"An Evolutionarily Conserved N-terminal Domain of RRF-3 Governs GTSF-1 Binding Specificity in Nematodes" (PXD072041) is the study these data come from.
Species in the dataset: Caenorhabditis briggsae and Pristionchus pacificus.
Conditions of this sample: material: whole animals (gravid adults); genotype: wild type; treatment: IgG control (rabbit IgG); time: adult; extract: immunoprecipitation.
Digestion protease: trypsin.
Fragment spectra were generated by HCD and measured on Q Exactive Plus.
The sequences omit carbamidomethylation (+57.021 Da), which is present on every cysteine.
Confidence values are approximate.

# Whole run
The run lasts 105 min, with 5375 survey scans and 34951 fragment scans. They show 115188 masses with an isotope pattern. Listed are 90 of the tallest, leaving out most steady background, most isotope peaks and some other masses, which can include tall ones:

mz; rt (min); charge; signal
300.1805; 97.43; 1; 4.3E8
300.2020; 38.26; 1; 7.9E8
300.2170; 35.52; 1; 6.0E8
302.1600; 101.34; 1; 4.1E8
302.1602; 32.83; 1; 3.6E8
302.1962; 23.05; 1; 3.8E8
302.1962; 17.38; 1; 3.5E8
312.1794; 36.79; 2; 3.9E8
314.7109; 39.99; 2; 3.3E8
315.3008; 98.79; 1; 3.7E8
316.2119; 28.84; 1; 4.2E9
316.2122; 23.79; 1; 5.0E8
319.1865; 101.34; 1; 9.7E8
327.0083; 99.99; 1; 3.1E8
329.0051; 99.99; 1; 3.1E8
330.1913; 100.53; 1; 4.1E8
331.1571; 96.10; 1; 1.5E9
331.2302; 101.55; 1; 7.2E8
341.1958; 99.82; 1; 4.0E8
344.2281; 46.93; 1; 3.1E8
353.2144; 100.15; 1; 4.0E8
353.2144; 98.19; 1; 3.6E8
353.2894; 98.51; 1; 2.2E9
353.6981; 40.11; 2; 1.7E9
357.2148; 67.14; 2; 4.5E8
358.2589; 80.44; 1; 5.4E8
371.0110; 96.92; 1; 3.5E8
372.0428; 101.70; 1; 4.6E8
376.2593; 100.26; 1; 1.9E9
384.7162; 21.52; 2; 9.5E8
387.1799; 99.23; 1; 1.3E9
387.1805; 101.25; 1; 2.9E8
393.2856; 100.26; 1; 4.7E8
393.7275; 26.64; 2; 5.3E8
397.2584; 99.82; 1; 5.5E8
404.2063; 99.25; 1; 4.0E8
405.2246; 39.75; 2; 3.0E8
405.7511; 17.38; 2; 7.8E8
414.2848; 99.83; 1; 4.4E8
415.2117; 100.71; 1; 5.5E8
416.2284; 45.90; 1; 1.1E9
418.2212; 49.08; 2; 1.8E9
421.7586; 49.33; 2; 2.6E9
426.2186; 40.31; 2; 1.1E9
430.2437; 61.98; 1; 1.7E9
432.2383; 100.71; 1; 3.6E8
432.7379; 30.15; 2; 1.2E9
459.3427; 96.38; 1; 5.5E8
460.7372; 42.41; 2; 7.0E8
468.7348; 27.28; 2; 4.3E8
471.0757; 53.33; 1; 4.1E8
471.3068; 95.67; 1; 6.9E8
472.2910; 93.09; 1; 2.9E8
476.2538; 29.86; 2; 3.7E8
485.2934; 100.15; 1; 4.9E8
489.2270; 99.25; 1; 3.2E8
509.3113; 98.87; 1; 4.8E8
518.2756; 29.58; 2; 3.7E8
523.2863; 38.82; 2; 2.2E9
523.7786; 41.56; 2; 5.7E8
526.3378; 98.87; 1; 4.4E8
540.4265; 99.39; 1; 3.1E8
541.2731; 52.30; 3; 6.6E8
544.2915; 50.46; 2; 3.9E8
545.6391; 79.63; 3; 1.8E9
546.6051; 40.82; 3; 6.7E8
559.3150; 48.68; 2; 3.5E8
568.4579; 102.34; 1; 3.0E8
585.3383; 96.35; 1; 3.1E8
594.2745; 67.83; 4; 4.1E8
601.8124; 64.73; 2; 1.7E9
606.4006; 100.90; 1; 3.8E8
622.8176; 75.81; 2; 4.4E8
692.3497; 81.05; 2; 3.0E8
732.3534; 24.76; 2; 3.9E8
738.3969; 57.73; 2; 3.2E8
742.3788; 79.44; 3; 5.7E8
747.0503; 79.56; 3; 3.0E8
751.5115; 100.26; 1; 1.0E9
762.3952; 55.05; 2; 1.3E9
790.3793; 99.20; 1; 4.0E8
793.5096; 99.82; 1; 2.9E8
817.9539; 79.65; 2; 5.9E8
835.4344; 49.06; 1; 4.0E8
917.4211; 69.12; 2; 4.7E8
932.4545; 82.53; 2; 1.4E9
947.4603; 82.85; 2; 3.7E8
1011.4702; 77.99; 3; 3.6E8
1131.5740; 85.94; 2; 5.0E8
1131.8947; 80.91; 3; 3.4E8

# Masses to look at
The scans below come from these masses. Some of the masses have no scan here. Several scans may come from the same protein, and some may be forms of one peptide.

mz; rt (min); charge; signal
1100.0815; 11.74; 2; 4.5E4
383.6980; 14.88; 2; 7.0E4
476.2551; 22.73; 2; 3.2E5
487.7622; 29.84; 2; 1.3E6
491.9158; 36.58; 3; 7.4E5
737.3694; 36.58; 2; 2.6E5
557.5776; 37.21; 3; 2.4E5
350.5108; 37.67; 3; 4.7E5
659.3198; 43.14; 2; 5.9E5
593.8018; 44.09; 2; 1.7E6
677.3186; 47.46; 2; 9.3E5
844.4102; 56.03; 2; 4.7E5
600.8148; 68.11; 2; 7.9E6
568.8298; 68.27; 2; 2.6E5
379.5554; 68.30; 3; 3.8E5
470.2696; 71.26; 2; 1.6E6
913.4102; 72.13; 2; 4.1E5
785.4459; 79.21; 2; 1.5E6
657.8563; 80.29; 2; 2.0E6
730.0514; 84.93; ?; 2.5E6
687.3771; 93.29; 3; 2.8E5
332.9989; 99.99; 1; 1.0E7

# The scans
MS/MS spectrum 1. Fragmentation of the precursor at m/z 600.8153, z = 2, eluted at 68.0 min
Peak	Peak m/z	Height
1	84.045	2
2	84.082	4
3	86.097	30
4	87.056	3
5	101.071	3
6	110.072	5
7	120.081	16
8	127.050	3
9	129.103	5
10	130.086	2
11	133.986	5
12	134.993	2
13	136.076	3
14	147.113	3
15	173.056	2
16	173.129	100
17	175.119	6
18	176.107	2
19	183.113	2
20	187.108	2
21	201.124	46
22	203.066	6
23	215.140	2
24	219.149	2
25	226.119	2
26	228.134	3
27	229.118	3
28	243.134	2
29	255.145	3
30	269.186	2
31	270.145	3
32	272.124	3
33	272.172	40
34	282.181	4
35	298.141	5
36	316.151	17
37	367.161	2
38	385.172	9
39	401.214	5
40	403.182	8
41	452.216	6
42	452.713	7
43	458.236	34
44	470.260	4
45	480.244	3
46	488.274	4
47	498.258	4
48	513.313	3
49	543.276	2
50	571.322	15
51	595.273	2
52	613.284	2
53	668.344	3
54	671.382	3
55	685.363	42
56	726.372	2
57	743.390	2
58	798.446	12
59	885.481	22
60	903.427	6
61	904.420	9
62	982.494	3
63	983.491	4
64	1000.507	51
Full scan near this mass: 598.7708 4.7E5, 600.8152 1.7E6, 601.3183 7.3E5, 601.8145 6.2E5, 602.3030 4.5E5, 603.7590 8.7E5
Candidate peptides:
  SLDSLNLGEPR: very high, 99%
Fragment assignments: {"84.045": "Imm-E-H2O", "86.097": "Imm-L/I", "87.056": "Imm-N", "173.129": "a(2)", "175.119": "y(1)", "183.113": "b(2)-H2O", "201.124": "b(2)", "203.066": "DS internal", "228.134": "LN internal", "229.118": "LD internal", "255.145": "y(2)-NH3", "272.172": "y(2)", "298.141": "b(3)-H2O", "316.151": "b(3)", "385.172": "b(4)-H2O", "401.214": "y(3)", "403.182": "b(4)", "458.236": "y(4)", "498.258": "b(5)-H2O", "571.322": "y(5)", "613.284": "b(6)-NH3", "668.344": "y(6)-NH3", "685.363": "y(6)", "726.372": "b(7)-NH3", "743.390": "b(7)", "798.446": "y(7)", "885.481": "y(8)", "982.494": "y(9)-H2O", "1000.507": "y(9)"}

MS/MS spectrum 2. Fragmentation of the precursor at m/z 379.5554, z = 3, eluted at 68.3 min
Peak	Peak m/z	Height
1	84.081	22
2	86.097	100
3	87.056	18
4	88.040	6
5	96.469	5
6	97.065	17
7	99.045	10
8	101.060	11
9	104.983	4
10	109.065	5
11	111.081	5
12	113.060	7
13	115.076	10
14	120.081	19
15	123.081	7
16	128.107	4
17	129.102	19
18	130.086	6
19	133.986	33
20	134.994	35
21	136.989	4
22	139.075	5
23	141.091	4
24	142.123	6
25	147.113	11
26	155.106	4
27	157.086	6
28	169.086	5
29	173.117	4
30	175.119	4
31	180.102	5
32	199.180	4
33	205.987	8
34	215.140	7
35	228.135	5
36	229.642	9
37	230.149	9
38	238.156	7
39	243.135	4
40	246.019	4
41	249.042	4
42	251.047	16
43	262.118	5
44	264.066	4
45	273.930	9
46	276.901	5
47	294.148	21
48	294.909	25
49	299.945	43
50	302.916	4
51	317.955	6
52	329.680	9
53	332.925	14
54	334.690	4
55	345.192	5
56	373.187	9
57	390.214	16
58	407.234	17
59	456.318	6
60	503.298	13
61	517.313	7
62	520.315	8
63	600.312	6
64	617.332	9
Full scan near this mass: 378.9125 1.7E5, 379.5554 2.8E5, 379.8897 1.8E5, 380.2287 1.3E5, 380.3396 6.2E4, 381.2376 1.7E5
Candidate peptides:
  KFNINLLM[+15.9949]K: very high, 99%
Fragment assignments: {"84.081": "Imm-K-NH3", "86.097": "Imm-L/I", "87.056": "Imm-N", "120.081": "Imm-F", "129.102": "y(1)-H2O", "130.086": "y(1)-NH3", "147.113": "y(1)", "230.149": "y(2)-CH4SO", "294.148": "y(2)", "373.187": "b(3)-NH3", "390.214": "b(3)", "407.234": "y(3)", "456.318": "y(4)-CH4SO", "503.298": "b(4)", "520.315": "y(4)", "600.312": "b(5)-NH3"}

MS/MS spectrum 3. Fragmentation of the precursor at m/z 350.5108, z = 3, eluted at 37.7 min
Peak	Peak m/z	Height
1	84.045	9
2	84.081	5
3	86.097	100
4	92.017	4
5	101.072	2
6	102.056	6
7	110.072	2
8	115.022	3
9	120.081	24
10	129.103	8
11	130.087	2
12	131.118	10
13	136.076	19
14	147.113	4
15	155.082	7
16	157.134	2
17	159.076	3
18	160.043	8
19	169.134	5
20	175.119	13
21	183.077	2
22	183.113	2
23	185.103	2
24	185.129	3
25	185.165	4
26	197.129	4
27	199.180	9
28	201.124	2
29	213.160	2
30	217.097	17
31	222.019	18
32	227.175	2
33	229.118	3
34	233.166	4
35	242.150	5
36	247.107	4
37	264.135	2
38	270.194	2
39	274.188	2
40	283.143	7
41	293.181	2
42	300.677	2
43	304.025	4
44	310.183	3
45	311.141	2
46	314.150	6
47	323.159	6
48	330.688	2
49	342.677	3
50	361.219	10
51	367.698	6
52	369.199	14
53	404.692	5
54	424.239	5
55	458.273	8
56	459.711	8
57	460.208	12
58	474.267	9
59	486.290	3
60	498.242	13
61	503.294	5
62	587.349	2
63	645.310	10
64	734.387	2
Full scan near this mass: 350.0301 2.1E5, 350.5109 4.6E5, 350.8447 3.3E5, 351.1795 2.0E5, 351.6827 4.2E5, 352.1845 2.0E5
Candidate peptides:
  LQYFEGHR: very high, 99%
Fragment assignments: {"84.045": "Imm-E-H2O", "86.097": "Imm-L/I", "101.072": "Imm-Q", "102.056": "Imm-E", "110.072": "Imm-H", "120.081": "Imm-F", "136.076": "Imm-Y", "175.119": "y(1)", "185.103": "y(3) 2+", "242.150": "b(2)", "283.143": "YF-CO internal", "311.141": "YF internal", "314.150": "y(5)-H2O 2+", "323.159": "y(5) 2+", "369.199": "y(3)", "404.692": "y(6) 2+", "459.711": "y(7)-H2O 2+", "460.208": "y(7)-NH3 2+", "498.242": "y(4)", "645.310": "y(5)"}

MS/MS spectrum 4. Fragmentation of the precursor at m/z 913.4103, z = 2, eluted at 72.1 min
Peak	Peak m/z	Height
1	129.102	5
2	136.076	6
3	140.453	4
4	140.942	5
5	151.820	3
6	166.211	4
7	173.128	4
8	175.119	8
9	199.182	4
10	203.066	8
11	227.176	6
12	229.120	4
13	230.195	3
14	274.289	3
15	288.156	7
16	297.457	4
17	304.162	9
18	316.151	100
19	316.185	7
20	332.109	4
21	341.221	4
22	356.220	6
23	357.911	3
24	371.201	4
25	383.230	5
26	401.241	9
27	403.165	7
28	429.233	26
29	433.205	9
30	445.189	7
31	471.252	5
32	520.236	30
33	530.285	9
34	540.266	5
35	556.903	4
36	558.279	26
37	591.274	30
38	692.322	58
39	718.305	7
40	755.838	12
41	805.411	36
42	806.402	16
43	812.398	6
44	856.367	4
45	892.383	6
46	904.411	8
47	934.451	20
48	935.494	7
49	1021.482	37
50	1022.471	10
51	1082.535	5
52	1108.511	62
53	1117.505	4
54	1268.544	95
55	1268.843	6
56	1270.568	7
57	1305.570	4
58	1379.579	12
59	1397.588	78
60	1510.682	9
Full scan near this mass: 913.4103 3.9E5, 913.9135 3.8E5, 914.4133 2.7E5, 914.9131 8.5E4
Candidate peptides:
  SDLLECSSEITASEER: very high, 99%
Fragment assignments: {"175.119": "y(1)", "199.182": "LL-CO internal", "203.066": "b(2)", "227.176": "LL internal", "229.120": "DL internal", "288.156": "a(3)", "304.162": "y(2)", "316.151": "b(3)", "356.220": "LLE internal", "401.241": "a(4)", "403.165": "LEC internal", "429.233": "b(4)", "433.205": "y(3)", "520.236": "y(4)", "530.285": "a(5)", "540.266": "b(5)-H2O", "558.279": "b(5)", "591.274": "y(5)", "692.322": "y(6)", "718.305": "b(6)", "755.838": "y(13) 2+", "805.411": "y(7)", "904.411": "prec-H2O 2+", "934.451": "y(8)", "1021.482": "y(9)", "1108.511": "y(10)", "1268.544": "y(11)", "1379.579": "y(12)-H2O", "1397.588": "y(12)", "1510.682": "y(13)"}

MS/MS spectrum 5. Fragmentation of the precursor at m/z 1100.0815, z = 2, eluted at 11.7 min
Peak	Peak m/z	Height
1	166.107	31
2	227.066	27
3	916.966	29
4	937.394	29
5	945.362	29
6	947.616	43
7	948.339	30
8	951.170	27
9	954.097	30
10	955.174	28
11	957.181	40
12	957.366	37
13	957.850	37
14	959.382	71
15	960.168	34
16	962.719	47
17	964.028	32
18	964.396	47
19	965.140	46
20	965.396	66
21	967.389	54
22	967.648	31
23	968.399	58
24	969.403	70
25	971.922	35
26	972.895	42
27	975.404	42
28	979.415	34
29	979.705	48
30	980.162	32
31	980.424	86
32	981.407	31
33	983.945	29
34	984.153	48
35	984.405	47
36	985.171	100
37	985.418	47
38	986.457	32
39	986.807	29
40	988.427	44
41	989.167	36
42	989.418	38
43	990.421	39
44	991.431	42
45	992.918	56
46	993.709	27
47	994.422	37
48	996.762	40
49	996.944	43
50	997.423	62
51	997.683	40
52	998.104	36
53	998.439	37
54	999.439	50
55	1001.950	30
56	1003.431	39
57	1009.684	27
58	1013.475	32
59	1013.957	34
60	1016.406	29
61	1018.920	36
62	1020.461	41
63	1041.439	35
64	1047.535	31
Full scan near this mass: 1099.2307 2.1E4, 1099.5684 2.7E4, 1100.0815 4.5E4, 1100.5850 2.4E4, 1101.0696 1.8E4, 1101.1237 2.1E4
Candidate peptides: no reliable match

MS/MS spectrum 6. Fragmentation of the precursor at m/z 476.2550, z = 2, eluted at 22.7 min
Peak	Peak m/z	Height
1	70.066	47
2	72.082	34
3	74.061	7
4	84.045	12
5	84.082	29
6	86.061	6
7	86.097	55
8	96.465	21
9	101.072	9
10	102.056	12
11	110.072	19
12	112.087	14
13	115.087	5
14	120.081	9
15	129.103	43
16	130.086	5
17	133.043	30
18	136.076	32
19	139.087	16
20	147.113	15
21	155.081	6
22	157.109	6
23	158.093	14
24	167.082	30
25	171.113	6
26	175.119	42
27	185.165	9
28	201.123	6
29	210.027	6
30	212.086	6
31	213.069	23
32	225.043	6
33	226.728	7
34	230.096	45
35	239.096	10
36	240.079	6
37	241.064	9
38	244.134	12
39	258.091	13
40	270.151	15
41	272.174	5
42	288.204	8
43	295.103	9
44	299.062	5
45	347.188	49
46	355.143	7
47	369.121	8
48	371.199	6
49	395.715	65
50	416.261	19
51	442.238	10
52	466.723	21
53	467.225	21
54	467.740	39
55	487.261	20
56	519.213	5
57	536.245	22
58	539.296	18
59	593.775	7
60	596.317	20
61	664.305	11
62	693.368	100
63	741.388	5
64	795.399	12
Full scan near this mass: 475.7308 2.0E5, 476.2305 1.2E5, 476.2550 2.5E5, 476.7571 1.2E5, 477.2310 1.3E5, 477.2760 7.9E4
Candidate peptides:
  RYTDQIR: low, 55%
Fragment assignments: {"74.061": "Imm-T", "84.045": "Imm-Q-NH3", "86.097": "Imm-L/I", "101.072": "Imm-Q", "112.087": "Imm-R-NH3", "136.076": "Imm-Y", "157.109": "y(1)-H2O", "158.093": "y(1)-NH3", "175.119": "y(1)", "288.204": "y(2)", "416.261": "y(3)", "467.740": "prec-NH3 2+", "536.245": "b(4)", "664.305": "b(5)", "795.399": "y(6)"}

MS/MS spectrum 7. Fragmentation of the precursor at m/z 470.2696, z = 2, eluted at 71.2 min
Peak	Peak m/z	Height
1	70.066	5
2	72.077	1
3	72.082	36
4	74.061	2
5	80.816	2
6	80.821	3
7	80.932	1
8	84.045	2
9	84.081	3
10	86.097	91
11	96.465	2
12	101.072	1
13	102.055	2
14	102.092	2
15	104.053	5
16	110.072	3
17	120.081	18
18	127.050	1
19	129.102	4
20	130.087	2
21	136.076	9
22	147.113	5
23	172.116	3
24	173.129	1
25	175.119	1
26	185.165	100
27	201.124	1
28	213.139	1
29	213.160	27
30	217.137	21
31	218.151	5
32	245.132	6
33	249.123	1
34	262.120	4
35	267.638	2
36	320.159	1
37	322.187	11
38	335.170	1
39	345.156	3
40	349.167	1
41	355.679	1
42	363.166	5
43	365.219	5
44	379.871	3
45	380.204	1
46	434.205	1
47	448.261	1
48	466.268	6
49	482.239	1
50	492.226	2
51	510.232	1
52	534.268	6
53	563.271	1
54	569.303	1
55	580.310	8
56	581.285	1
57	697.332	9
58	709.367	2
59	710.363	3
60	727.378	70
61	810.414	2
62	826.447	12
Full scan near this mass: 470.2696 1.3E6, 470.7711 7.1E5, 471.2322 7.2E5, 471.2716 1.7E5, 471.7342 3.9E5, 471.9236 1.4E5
Candidate peptides:
  LVFNTFAK: very high, 99%
Fragment assignments: {"72.082": "Imm-V", "74.061": "Imm-T", "84.081": "Imm-K-NH3", "86.097": "Imm-L/I", "120.081": "Imm-F", "129.102": "y(1)-H2O", "130.087": "y(1)-NH3", "147.113": "y(1)", "185.165": "a(2)", "201.124": "y(2)-NH3", "213.160": "b(2)", "218.151": "y(2)", "249.123": "TF internal", "262.120": "FN internal", "320.159": "TFA internal", "345.156": "FNT-H2O internal", "355.679": "y(6)-NH3 2+", "363.166": "FNT internal", "365.219": "y(3)", "434.205": "NTFA internal", "448.261": "y(4)-H2O", "466.268": "y(4)", "510.232": "FNTF internal", "580.310": "y(5)", "709.367": "y(6)-H2O", "727.378": "y(6)", "826.447": "y(7)"}

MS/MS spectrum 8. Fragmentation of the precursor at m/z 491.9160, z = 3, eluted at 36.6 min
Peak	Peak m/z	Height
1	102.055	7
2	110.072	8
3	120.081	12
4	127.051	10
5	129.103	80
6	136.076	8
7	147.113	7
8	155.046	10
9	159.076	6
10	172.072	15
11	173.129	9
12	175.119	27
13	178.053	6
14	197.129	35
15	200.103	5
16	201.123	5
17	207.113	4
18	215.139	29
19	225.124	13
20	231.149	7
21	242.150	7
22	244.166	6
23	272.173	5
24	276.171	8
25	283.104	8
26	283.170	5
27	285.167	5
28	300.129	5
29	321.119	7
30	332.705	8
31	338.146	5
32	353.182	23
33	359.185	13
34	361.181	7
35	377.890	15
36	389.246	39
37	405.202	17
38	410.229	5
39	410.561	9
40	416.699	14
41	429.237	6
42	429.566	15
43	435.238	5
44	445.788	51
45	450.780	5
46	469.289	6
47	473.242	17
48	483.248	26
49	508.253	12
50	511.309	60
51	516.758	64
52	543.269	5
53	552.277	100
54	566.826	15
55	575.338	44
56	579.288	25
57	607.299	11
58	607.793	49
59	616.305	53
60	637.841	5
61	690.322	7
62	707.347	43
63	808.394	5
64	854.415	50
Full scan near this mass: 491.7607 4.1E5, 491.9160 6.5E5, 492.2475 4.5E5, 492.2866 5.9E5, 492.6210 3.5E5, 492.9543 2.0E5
Candidate peptides:
  ELQASIDEEQRR: very high, 99%
Fragment assignments: {"102.055": "a(1)", "175.119": "y(1)", "215.139": "a(2)", "225.124": "b(2)-H2O", "353.182": "b(3)-H2O", "359.185": "y(5) 2+", "416.699": "y(6) 2+", "473.242": "y(7) 2+", "516.758": "y(8) 2+", "543.269": "y(9)-H2O 2+", "552.277": "y(9) 2+", "607.299": "y(10)-H2O 2+", "607.793": "y(10)-NH3 2+", "616.305": "y(10) 2+"}
Likely interfering peptide: KFQAAFDR [z=2] - b(2) 276.171, y(4) 508.253, y(5) 579.288, y(6) 707.347, y(7) 854.415

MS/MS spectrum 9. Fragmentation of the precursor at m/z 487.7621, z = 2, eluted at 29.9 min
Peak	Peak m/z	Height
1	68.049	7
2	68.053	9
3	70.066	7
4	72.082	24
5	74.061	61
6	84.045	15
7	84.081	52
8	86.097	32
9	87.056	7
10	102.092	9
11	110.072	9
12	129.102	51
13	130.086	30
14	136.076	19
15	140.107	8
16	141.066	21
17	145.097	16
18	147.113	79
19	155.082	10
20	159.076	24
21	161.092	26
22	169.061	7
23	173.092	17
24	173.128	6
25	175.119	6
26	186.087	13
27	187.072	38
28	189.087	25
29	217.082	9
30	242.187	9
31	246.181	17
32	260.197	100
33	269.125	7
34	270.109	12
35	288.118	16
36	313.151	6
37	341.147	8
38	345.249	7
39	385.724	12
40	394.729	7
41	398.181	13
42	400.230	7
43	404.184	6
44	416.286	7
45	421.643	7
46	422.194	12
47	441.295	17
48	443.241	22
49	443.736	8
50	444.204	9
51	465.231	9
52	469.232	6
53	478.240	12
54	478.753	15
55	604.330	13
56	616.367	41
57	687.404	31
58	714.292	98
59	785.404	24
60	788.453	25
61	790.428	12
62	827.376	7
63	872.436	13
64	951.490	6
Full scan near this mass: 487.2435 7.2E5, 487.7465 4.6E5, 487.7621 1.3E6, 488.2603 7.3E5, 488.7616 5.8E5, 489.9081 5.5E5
Candidate peptides:
  ADTAEAAVVK: very high, 99%
Fragment assignments: {"72.082": "Imm-V", "74.061": "Imm-T", "84.045": "Imm-E-H2O", "84.081": "Imm-K-NH3", "129.102": "y(1)-H2O", "130.086": "y(1)-NH3", "147.113": "y(1)", "159.076": "a(2)", "169.061": "b(2)-H2O", "187.072": "b(2)", "246.181": "y(2)", "270.109": "b(3)-H2O", "288.118": "b(3)", "341.147": "b(4)-H2O", "345.249": "y(3)", "385.724": "y(8)-H2O 2+", "394.729": "y(8) 2+", "416.286": "y(4)", "443.241": "y(9)-H2O 2+", "478.753": "prec-H2O 2+", "616.367": "y(6)", "687.404": "y(7)", "788.453": "y(8)"}

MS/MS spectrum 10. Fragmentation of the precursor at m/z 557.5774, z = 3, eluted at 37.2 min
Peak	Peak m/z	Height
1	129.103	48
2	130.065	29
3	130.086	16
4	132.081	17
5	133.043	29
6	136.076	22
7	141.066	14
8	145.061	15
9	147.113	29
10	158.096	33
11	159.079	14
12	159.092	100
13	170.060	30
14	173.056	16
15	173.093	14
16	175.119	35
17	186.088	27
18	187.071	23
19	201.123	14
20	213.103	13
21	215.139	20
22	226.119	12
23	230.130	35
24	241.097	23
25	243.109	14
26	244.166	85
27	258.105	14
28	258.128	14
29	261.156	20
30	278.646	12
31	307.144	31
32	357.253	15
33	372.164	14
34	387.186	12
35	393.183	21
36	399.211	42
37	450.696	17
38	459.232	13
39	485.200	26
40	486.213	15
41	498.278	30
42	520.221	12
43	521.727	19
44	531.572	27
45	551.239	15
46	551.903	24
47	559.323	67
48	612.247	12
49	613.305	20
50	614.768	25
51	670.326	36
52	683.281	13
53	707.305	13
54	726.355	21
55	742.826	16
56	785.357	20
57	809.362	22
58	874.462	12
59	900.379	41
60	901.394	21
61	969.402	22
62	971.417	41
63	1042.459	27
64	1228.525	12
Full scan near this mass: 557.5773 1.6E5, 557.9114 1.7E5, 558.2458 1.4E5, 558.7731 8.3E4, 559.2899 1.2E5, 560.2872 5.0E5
Candidate peptides:
  WANAGEAADDGDVSHR: very high, 99%
Fragment assignments: {"145.061": "DG-CO internal", "159.079": "GE-CO internal", "159.092": "Imm-W", "173.056": "DG internal", "175.119": "y(1)", "186.088": "AN internal", "187.071": "GE internal", "230.130": "a(2)", "243.109": "NAG internal", "258.128": "b(2)", "372.164": "b(3)", "393.183": "y(7) 2+", "399.211": "y(3)", "450.696": "y(8) 2+", "486.213": "y(9) 2+", "498.278": "y(4)", "521.727": "y(10) 2+", "551.903": "prec-NH3 3+", "612.247": "b(6)-NH3", "613.305": "y(5)", "614.768": "y(12) 2+", "670.326": "y(6)", "683.281": "b(7)-NH3", "707.305": "y(14) 2+", "742.826": "y(15) 2+", "785.357": "y(7)", "900.379": "y(8)", "971.417": "y(9)", "1042.459": "y(10)", "1228.525": "y(12)"}

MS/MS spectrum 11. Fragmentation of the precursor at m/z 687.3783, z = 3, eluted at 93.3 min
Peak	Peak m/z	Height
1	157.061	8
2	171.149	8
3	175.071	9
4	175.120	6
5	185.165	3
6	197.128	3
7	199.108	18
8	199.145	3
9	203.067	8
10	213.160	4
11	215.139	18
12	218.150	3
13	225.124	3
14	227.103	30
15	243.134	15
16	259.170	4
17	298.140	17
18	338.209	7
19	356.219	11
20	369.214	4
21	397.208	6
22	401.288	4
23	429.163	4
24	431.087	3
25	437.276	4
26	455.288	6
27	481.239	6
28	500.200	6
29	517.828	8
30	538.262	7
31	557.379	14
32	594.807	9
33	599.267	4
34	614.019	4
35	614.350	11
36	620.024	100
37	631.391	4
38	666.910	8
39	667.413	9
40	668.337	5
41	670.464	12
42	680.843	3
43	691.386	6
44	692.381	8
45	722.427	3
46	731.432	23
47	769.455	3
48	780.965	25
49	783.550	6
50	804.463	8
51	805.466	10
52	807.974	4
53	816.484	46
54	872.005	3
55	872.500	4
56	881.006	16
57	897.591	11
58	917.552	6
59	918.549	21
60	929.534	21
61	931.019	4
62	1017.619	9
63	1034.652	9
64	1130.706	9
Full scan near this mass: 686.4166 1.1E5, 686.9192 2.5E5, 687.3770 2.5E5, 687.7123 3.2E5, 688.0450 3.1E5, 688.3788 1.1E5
Candidate peptides:
  SDPEAVEANLHNLIGVLIR: very high, 99%
Fragment assignments: {"175.071": "a(2)", "175.120": "y(1)", "185.165": "VL-CO internal", "199.108": "PE-CO internal", "203.067": "b(2)", "213.160": "VL internal", "227.103": "PE internal", "298.140": "PEA internal", "397.208": "PEAV internal", "401.288": "y(3)", "429.163": "b(4)", "500.200": "b(5)", "517.828": "y(9) 2+", "557.379": "y(5)", "599.267": "b(6)", "620.024": "y(17) 3+", "631.391": "y(11) 2+", "666.910": "y(12) 2+", "667.413": "y(12) 2+ isotope", "670.464": "y(6)", "722.427": "y(13)-H2O 2+", "731.432": "y(13) 2+", "780.965": "y(14) 2+", "783.550": "y(7)", "807.974": "y(15)-NH3 2+", "816.484": "y(15) 2+", "872.005": "y(16)-H2O 2+", "872.500": "y(16)-NH3 2+", "881.006": "y(16) 2+", "897.591": "y(8)", "929.534": "y(17) 2+", "1017.619": "y(9)-NH3", "1034.652": "y(9)", "1130.706": "y(10)-NH3"}

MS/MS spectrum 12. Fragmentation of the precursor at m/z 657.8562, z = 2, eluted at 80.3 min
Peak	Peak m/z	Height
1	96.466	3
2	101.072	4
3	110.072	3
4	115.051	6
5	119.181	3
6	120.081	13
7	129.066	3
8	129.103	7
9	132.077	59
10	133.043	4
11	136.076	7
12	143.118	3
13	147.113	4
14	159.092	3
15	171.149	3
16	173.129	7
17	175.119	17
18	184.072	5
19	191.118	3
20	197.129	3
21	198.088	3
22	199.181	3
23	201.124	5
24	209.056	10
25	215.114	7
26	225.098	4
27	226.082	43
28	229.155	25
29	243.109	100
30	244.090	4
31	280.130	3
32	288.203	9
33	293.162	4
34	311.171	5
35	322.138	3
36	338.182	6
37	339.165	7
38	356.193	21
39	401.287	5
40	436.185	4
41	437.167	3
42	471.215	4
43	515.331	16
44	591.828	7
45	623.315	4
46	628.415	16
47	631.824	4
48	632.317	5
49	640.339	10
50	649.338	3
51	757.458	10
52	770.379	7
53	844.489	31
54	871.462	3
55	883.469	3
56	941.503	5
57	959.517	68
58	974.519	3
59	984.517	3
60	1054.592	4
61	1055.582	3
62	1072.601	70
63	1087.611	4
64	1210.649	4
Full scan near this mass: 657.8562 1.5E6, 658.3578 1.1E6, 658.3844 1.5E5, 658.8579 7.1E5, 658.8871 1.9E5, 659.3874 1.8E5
Candidate peptides:
  NQLDSEINLLR: very high, 99%
Fragment assignments: {"101.072": "Imm-Q", "175.119": "y(1)", "215.114": "a(2)", "225.098": "b(2)-H2O", "226.082": "b(2)-NH3", "243.109": "b(2)", "288.203": "y(2)", "338.182": "b(3)-H2O", "339.165": "b(3)-NH3", "356.193": "b(3)", "401.287": "y(3)", "515.331": "y(4)", "591.828": "y(10)-H2O 2+", "628.415": "y(5)", "649.338": "prec-NH3 2+", "757.458": "y(6)", "844.489": "y(7)", "941.503": "y(8)-H2O", "959.517": "y(8)", "1054.592": "y(9)-H2O", "1055.582": "y(9)-NH3", "1072.601": "y(9)"}

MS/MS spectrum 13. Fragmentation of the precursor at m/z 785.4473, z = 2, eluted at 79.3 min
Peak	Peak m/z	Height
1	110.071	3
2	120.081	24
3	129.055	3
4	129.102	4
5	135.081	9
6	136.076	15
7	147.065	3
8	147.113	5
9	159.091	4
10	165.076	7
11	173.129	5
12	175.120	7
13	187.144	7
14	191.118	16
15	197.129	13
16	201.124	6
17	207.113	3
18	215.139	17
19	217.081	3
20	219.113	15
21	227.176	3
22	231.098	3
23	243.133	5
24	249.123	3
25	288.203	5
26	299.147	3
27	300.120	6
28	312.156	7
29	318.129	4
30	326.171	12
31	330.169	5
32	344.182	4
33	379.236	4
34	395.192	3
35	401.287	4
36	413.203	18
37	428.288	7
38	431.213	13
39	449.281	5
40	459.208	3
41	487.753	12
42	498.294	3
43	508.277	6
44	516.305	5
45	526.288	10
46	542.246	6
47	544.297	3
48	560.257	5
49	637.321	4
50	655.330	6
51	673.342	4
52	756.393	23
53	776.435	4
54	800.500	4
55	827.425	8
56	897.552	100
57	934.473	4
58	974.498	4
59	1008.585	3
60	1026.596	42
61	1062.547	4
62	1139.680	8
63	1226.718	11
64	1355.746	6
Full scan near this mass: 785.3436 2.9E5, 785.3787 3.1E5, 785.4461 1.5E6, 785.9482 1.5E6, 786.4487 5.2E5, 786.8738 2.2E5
Candidate peptides:
  LTESIEPGQTLIIR: very high, 99%
Fragment assignments: {"173.129": "SI-CO internal", "175.120": "y(1)", "187.144": "a(2)", "197.129": "b(2)-H2O", "201.124": "SI internal", "215.139": "b(2)", "217.081": "ES internal", "227.176": "LI internal", "231.098": "TE internal", "243.133": "IE internal", "288.203": "y(2)", "300.120": "TES-H2O internal", "312.156": "ESI-H2O internal", "318.129": "TES internal", "326.171": "b(3)-H2O", "330.169": "ESI internal", "344.182": "b(3)", "401.287": "y(3)", "413.203": "b(4)-H2O", "431.213": "b(4)", "449.281": "y(8) 2+", "459.208": "ESIE internal", "516.305": "a(5)", "526.288": "b(5)-H2O", "544.297": "b(5)", "655.330": "b(6)-H2O", "673.342": "b(6)", "776.435": "prec-H2O 2+", "800.500": "y(7)", "897.552": "y(8)", "1008.585": "y(9)-H2O", "1026.596": "y(9)", "1139.680": "y(10)", "1226.718": "y(11)", "1355.746": "y(12)"}

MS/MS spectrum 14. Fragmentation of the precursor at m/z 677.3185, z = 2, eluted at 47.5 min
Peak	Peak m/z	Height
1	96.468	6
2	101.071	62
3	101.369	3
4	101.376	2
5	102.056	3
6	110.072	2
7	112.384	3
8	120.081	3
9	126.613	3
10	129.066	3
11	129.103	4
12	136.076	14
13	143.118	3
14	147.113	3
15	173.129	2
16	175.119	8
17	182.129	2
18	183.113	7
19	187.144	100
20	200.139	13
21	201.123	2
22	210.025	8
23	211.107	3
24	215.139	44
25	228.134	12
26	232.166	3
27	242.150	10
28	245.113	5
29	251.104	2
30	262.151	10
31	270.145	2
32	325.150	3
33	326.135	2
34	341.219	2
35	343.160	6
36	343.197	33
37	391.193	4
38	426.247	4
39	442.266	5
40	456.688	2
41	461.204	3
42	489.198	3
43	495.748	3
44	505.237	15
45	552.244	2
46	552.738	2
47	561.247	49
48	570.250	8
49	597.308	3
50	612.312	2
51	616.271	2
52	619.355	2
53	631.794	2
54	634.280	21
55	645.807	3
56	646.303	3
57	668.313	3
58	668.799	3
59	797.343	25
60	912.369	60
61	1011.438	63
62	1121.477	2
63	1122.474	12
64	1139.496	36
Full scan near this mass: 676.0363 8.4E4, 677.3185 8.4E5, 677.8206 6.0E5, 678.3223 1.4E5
Candidate peptides:
  TLQVDYENESR: very high, 99%
Fragment assignments: {"101.071": "Imm-Q", "102.056": "Imm-E", "136.076": "Imm-Y", "175.119": "y(1)", "187.144": "a(2)", "200.139": "QV-CO internal", "215.139": "b(2)", "228.134": "QV internal", "242.150": "LQ internal", "262.151": "y(2)", "341.219": "LQV internal", "343.160": "QVD internal", "343.197": "b(3)", "391.193": "y(3)", "442.266": "b(4)", "456.688": "y(7) 2+", "505.237": "y(4)", "561.247": "y(9)-H2O 2+", "570.250": "y(9) 2+", "616.271": "y(5)-H2O", "634.280": "y(5)", "668.313": "prec-H2O 2+", "668.799": "prec-NH3 2+", "797.343": "y(6)", "912.369": "y(7)", "1011.438": "y(8)", "1121.477": "y(9)-H2O", "1122.474": "y(9)-NH3", "1139.496": "y(9)"}

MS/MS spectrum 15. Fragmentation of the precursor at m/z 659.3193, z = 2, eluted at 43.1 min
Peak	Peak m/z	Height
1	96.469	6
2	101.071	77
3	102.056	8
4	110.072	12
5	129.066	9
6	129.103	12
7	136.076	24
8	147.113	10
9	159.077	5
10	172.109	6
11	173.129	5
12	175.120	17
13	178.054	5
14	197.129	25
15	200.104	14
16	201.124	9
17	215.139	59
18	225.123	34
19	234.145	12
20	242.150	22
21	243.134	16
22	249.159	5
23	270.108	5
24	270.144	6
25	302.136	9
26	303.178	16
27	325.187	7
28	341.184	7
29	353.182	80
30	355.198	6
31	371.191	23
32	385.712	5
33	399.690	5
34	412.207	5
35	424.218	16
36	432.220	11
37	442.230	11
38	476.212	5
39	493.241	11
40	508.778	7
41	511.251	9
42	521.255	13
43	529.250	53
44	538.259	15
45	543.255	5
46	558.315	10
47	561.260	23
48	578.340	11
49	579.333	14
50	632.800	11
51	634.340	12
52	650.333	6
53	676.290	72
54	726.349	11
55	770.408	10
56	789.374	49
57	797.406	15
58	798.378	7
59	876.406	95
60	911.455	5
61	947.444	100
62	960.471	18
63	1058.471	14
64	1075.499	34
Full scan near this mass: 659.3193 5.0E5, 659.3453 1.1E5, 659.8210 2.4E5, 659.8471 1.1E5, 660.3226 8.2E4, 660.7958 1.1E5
Candidate peptides:
  ELQASIDEEQR: very high, 99%
Fragment assignments: {"101.071": "Imm-Q", "102.056": "a(1)", "159.077": "AS internal", "172.109": "QA-CO internal", "173.129": "SI-CO internal", "175.120": "y(1)", "200.104": "QA internal", "201.124": "SI internal", "215.139": "a(2)", "225.123": "b(2)-H2O", "242.150": "LQ internal", "243.134": "b(2)", "303.178": "y(2)", "353.182": "b(3)-H2O", "371.191": "b(3)", "424.218": "b(4)-H2O", "432.220": "y(3)", "442.230": "b(4)", "511.251": "b(5)-H2O", "529.250": "y(9)-H2O 2+", "538.259": "y(9) 2+", "543.255": "y(4)-H2O", "561.260": "y(4)", "676.290": "y(5)", "789.374": "y(6)", "876.406": "y(7)", "947.444": "y(8)", "1058.471": "y(9)-NH3", "1075.499": "y(9)"}

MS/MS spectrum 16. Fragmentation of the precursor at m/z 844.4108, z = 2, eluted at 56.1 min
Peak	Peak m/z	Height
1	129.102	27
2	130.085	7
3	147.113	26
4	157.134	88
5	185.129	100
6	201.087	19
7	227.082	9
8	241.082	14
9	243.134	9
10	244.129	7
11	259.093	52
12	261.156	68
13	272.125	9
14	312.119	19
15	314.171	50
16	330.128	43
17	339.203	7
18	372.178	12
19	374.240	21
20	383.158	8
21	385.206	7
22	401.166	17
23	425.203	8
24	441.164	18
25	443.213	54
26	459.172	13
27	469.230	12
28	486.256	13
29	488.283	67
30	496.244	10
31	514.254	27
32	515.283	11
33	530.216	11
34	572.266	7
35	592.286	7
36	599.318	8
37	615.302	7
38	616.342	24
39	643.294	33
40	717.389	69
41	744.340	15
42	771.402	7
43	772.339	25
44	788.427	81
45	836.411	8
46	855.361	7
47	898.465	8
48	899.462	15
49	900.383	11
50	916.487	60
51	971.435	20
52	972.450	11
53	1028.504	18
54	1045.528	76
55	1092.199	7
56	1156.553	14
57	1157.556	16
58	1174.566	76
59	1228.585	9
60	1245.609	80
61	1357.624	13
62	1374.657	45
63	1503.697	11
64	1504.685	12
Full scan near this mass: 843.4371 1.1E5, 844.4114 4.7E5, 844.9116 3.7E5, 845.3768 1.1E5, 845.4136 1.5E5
Candidate peptides:
  ALEEAEEQATQNLNK: very high, 99%
Fragment assignments: {"129.102": "y(1)-H2O", "130.085": "y(1)-NH3", "147.113": "y(1)", "157.134": "a(2)", "185.129": "b(2)", "201.087": "EA internal", "241.082": "EE-H2O internal", "243.134": "LE internal", "244.129": "y(2)-NH3", "259.093": "EE internal", "261.156": "y(2)", "312.119": "EEA-H2O internal", "314.171": "b(3)", "330.128": "EEA internal", "372.178": "LEE internal", "374.240": "y(3)", "425.203": "b(4)-H2O", "443.213": "b(4)", "459.172": "EEAE internal", "486.256": "a(5)", "488.283": "y(4)", "496.244": "b(5)-H2O", "514.254": "b(5)", "599.318": "y(5)-NH3", "615.302": "a(6)", "616.342": "y(5)", "643.294": "b(6)", "717.389": "y(6)", "744.340": "a(7)", "771.402": "y(7)-NH3", "772.339": "b(7)", "788.427": "y(7)", "899.462": "y(8)-NH3", "916.487": "y(8)", "971.435": "b(9)", "1028.504": "y(9)-NH3", "1045.528": "y(9)", "1156.553": "y(10)-H2O", "1157.556": "y(10)-H2O isotope", "1174.566": "y(10)", "1228.585": "y(11)-NH3", "1245.609": "y(11)", "1357.624": "y(12)-NH3", "1374.657": "y(12)", "1503.697": "y(13)"}

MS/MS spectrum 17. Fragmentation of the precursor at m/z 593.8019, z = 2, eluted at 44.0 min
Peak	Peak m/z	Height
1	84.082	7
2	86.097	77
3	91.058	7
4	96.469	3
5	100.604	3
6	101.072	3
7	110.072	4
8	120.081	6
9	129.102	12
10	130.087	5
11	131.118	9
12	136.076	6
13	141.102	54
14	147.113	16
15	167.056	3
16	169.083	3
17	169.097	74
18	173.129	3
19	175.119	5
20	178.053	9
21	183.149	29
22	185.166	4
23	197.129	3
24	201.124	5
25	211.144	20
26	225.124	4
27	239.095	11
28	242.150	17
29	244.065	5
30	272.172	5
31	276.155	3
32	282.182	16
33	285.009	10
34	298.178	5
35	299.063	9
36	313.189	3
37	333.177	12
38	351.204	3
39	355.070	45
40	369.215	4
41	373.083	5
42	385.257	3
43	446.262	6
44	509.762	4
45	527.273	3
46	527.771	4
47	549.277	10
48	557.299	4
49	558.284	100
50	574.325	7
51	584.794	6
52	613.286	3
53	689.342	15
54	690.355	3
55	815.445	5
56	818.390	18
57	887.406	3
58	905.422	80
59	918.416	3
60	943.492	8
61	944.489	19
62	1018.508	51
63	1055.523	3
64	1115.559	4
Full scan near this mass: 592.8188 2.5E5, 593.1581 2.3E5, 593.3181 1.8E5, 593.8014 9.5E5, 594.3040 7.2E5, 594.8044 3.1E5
Candidate peptides:
  APLSEDQLGEK: very high, 99%
Fragment assignments: {"84.082": "Imm-K-NH3", "86.097": "Imm-L/I", "101.072": "Imm-Q", "129.102": "y(1)-H2O", "130.087": "y(1)-NH3", "141.102": "a(2)", "147.113": "y(1)", "169.097": "b(2)", "173.129": "LS-CO internal", "183.149": "PL-CO internal", "201.124": "LS internal", "211.144": "PL internal", "242.150": "QL internal", "276.155": "y(2)", "282.182": "b(3)", "298.178": "PLS internal", "333.177": "y(3)", "351.204": "b(4)-H2O", "369.215": "b(4)", "446.262": "y(4)", "509.762": "y(9) 2+", "549.277": "y(10)-H2O 2+", "557.299": "y(5)-NH3", "558.284": "y(10) 2+", "574.325": "y(5)", "584.794": "prec-H2O 2+", "613.286": "b(6)", "689.342": "y(6)", "818.390": "y(7)", "887.406": "y(8)-H2O", "905.422": "y(8)", "1018.508": "y(9)", "1115.559": "y(10)"}

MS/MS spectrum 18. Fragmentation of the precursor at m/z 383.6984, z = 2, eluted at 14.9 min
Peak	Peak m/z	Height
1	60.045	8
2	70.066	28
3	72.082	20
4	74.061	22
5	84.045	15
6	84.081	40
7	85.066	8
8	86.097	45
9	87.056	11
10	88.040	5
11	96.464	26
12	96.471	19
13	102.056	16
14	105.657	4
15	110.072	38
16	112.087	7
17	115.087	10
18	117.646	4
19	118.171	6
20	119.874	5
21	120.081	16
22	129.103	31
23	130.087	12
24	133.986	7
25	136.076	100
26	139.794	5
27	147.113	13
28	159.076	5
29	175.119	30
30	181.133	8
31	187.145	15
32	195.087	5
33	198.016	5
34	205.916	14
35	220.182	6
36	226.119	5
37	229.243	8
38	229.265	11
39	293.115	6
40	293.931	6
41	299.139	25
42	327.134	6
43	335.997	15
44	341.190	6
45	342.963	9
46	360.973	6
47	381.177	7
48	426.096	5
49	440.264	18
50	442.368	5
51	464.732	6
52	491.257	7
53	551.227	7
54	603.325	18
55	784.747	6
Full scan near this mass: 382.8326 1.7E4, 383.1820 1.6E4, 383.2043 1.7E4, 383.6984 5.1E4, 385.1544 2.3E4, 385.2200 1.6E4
Candidate peptides: unassigned

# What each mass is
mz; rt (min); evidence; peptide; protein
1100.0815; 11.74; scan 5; unknown; -
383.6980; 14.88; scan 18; unknown; -
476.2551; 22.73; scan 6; RYTDQIR (uncertain); Myo-2 (A0A2A6D0B2), if the peptide is right
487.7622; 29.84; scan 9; ADTAEAAVVK; Myo-2 (A0A2A6D0B2)
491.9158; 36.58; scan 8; ELQASIDEEQRR; Myo-2 (A0A2A6D0B2)
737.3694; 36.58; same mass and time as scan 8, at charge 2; ELQASIDEEQRR; Myo-2 (A0A2A6D0B2)
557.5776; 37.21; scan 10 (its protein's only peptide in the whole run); WANAGEAADDGDVSHR; Multifunctional fusion protein (A0A2A6B4F3) (rests on one peptide)
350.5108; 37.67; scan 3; LQYFEGHR; DUF384 domain-containing protein (A0A2A6CHS6)
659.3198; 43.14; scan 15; ELQASIDEEQR; Myo-2 (A0A2A6D0B2)
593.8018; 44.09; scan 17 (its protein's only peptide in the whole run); APLSEDQLGEK; MICOS complex subunit MIC10 (A0A4X3NEI4) (rests on one peptide)
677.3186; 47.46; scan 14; TLQVDYENESR; Myo-2 (A0A2A6D0B2)
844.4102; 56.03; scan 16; ALEEAEEQATQNLNK; Myo-2 (A0A2A6D0B2)
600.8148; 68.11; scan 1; SLDSLNLGEPR; cox2
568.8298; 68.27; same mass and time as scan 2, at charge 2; KFNINLLM[+15.9949]K; Galectin (A0A2A6CTP7)
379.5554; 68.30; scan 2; KFNINLLM[+15.9949]K; Galectin (A0A2A6CTP7)
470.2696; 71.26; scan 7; LVFNTFAK; Galectin (A0A2A6CTP7)
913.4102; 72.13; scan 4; SDLLECSSEITASEER; Myo-2 (A0A2A6D0B2)
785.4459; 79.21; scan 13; LTESIEPGQTLIIR; Galectin (A0A2A6CTP7)
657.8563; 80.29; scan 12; NQLDSEINLLR; Myo-2 (A0A2A6D0B2)
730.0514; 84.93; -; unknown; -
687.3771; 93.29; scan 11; SDPEAVEANLHNLIGVLIR; DUF384 domain-containing protein (A0A2A6CHS6)
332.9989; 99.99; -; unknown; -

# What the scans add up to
- Scans 2, 7 and 13: 3 peptides of Galectin (WBGene00277481, A0A2A6CTP7, Pristionchus pacificus). These scans cover residues 101-114, 153-160 and 263-271 of its 498 residues.
- Scans 3 and 11: 2 peptides of DUF384 domain-containing protein (WBGene00104064, A0A2A6CHS6, Pristionchus pacificus). These scans cover residues 39-46 and 114-132 of its 150 residues.
- Scans 4, 8, 9, 12, 14, 15 and 16: 7 peptides of Myo-2 (WBGene00116910, A0A2A6D0B2, Pristionchus pacificus). These scans cover residues 2414-2425, 2490-2516, 2559-2568, 2583-2593 and 2643-2657 of its 2692 residues. Scan 6 may belong here too.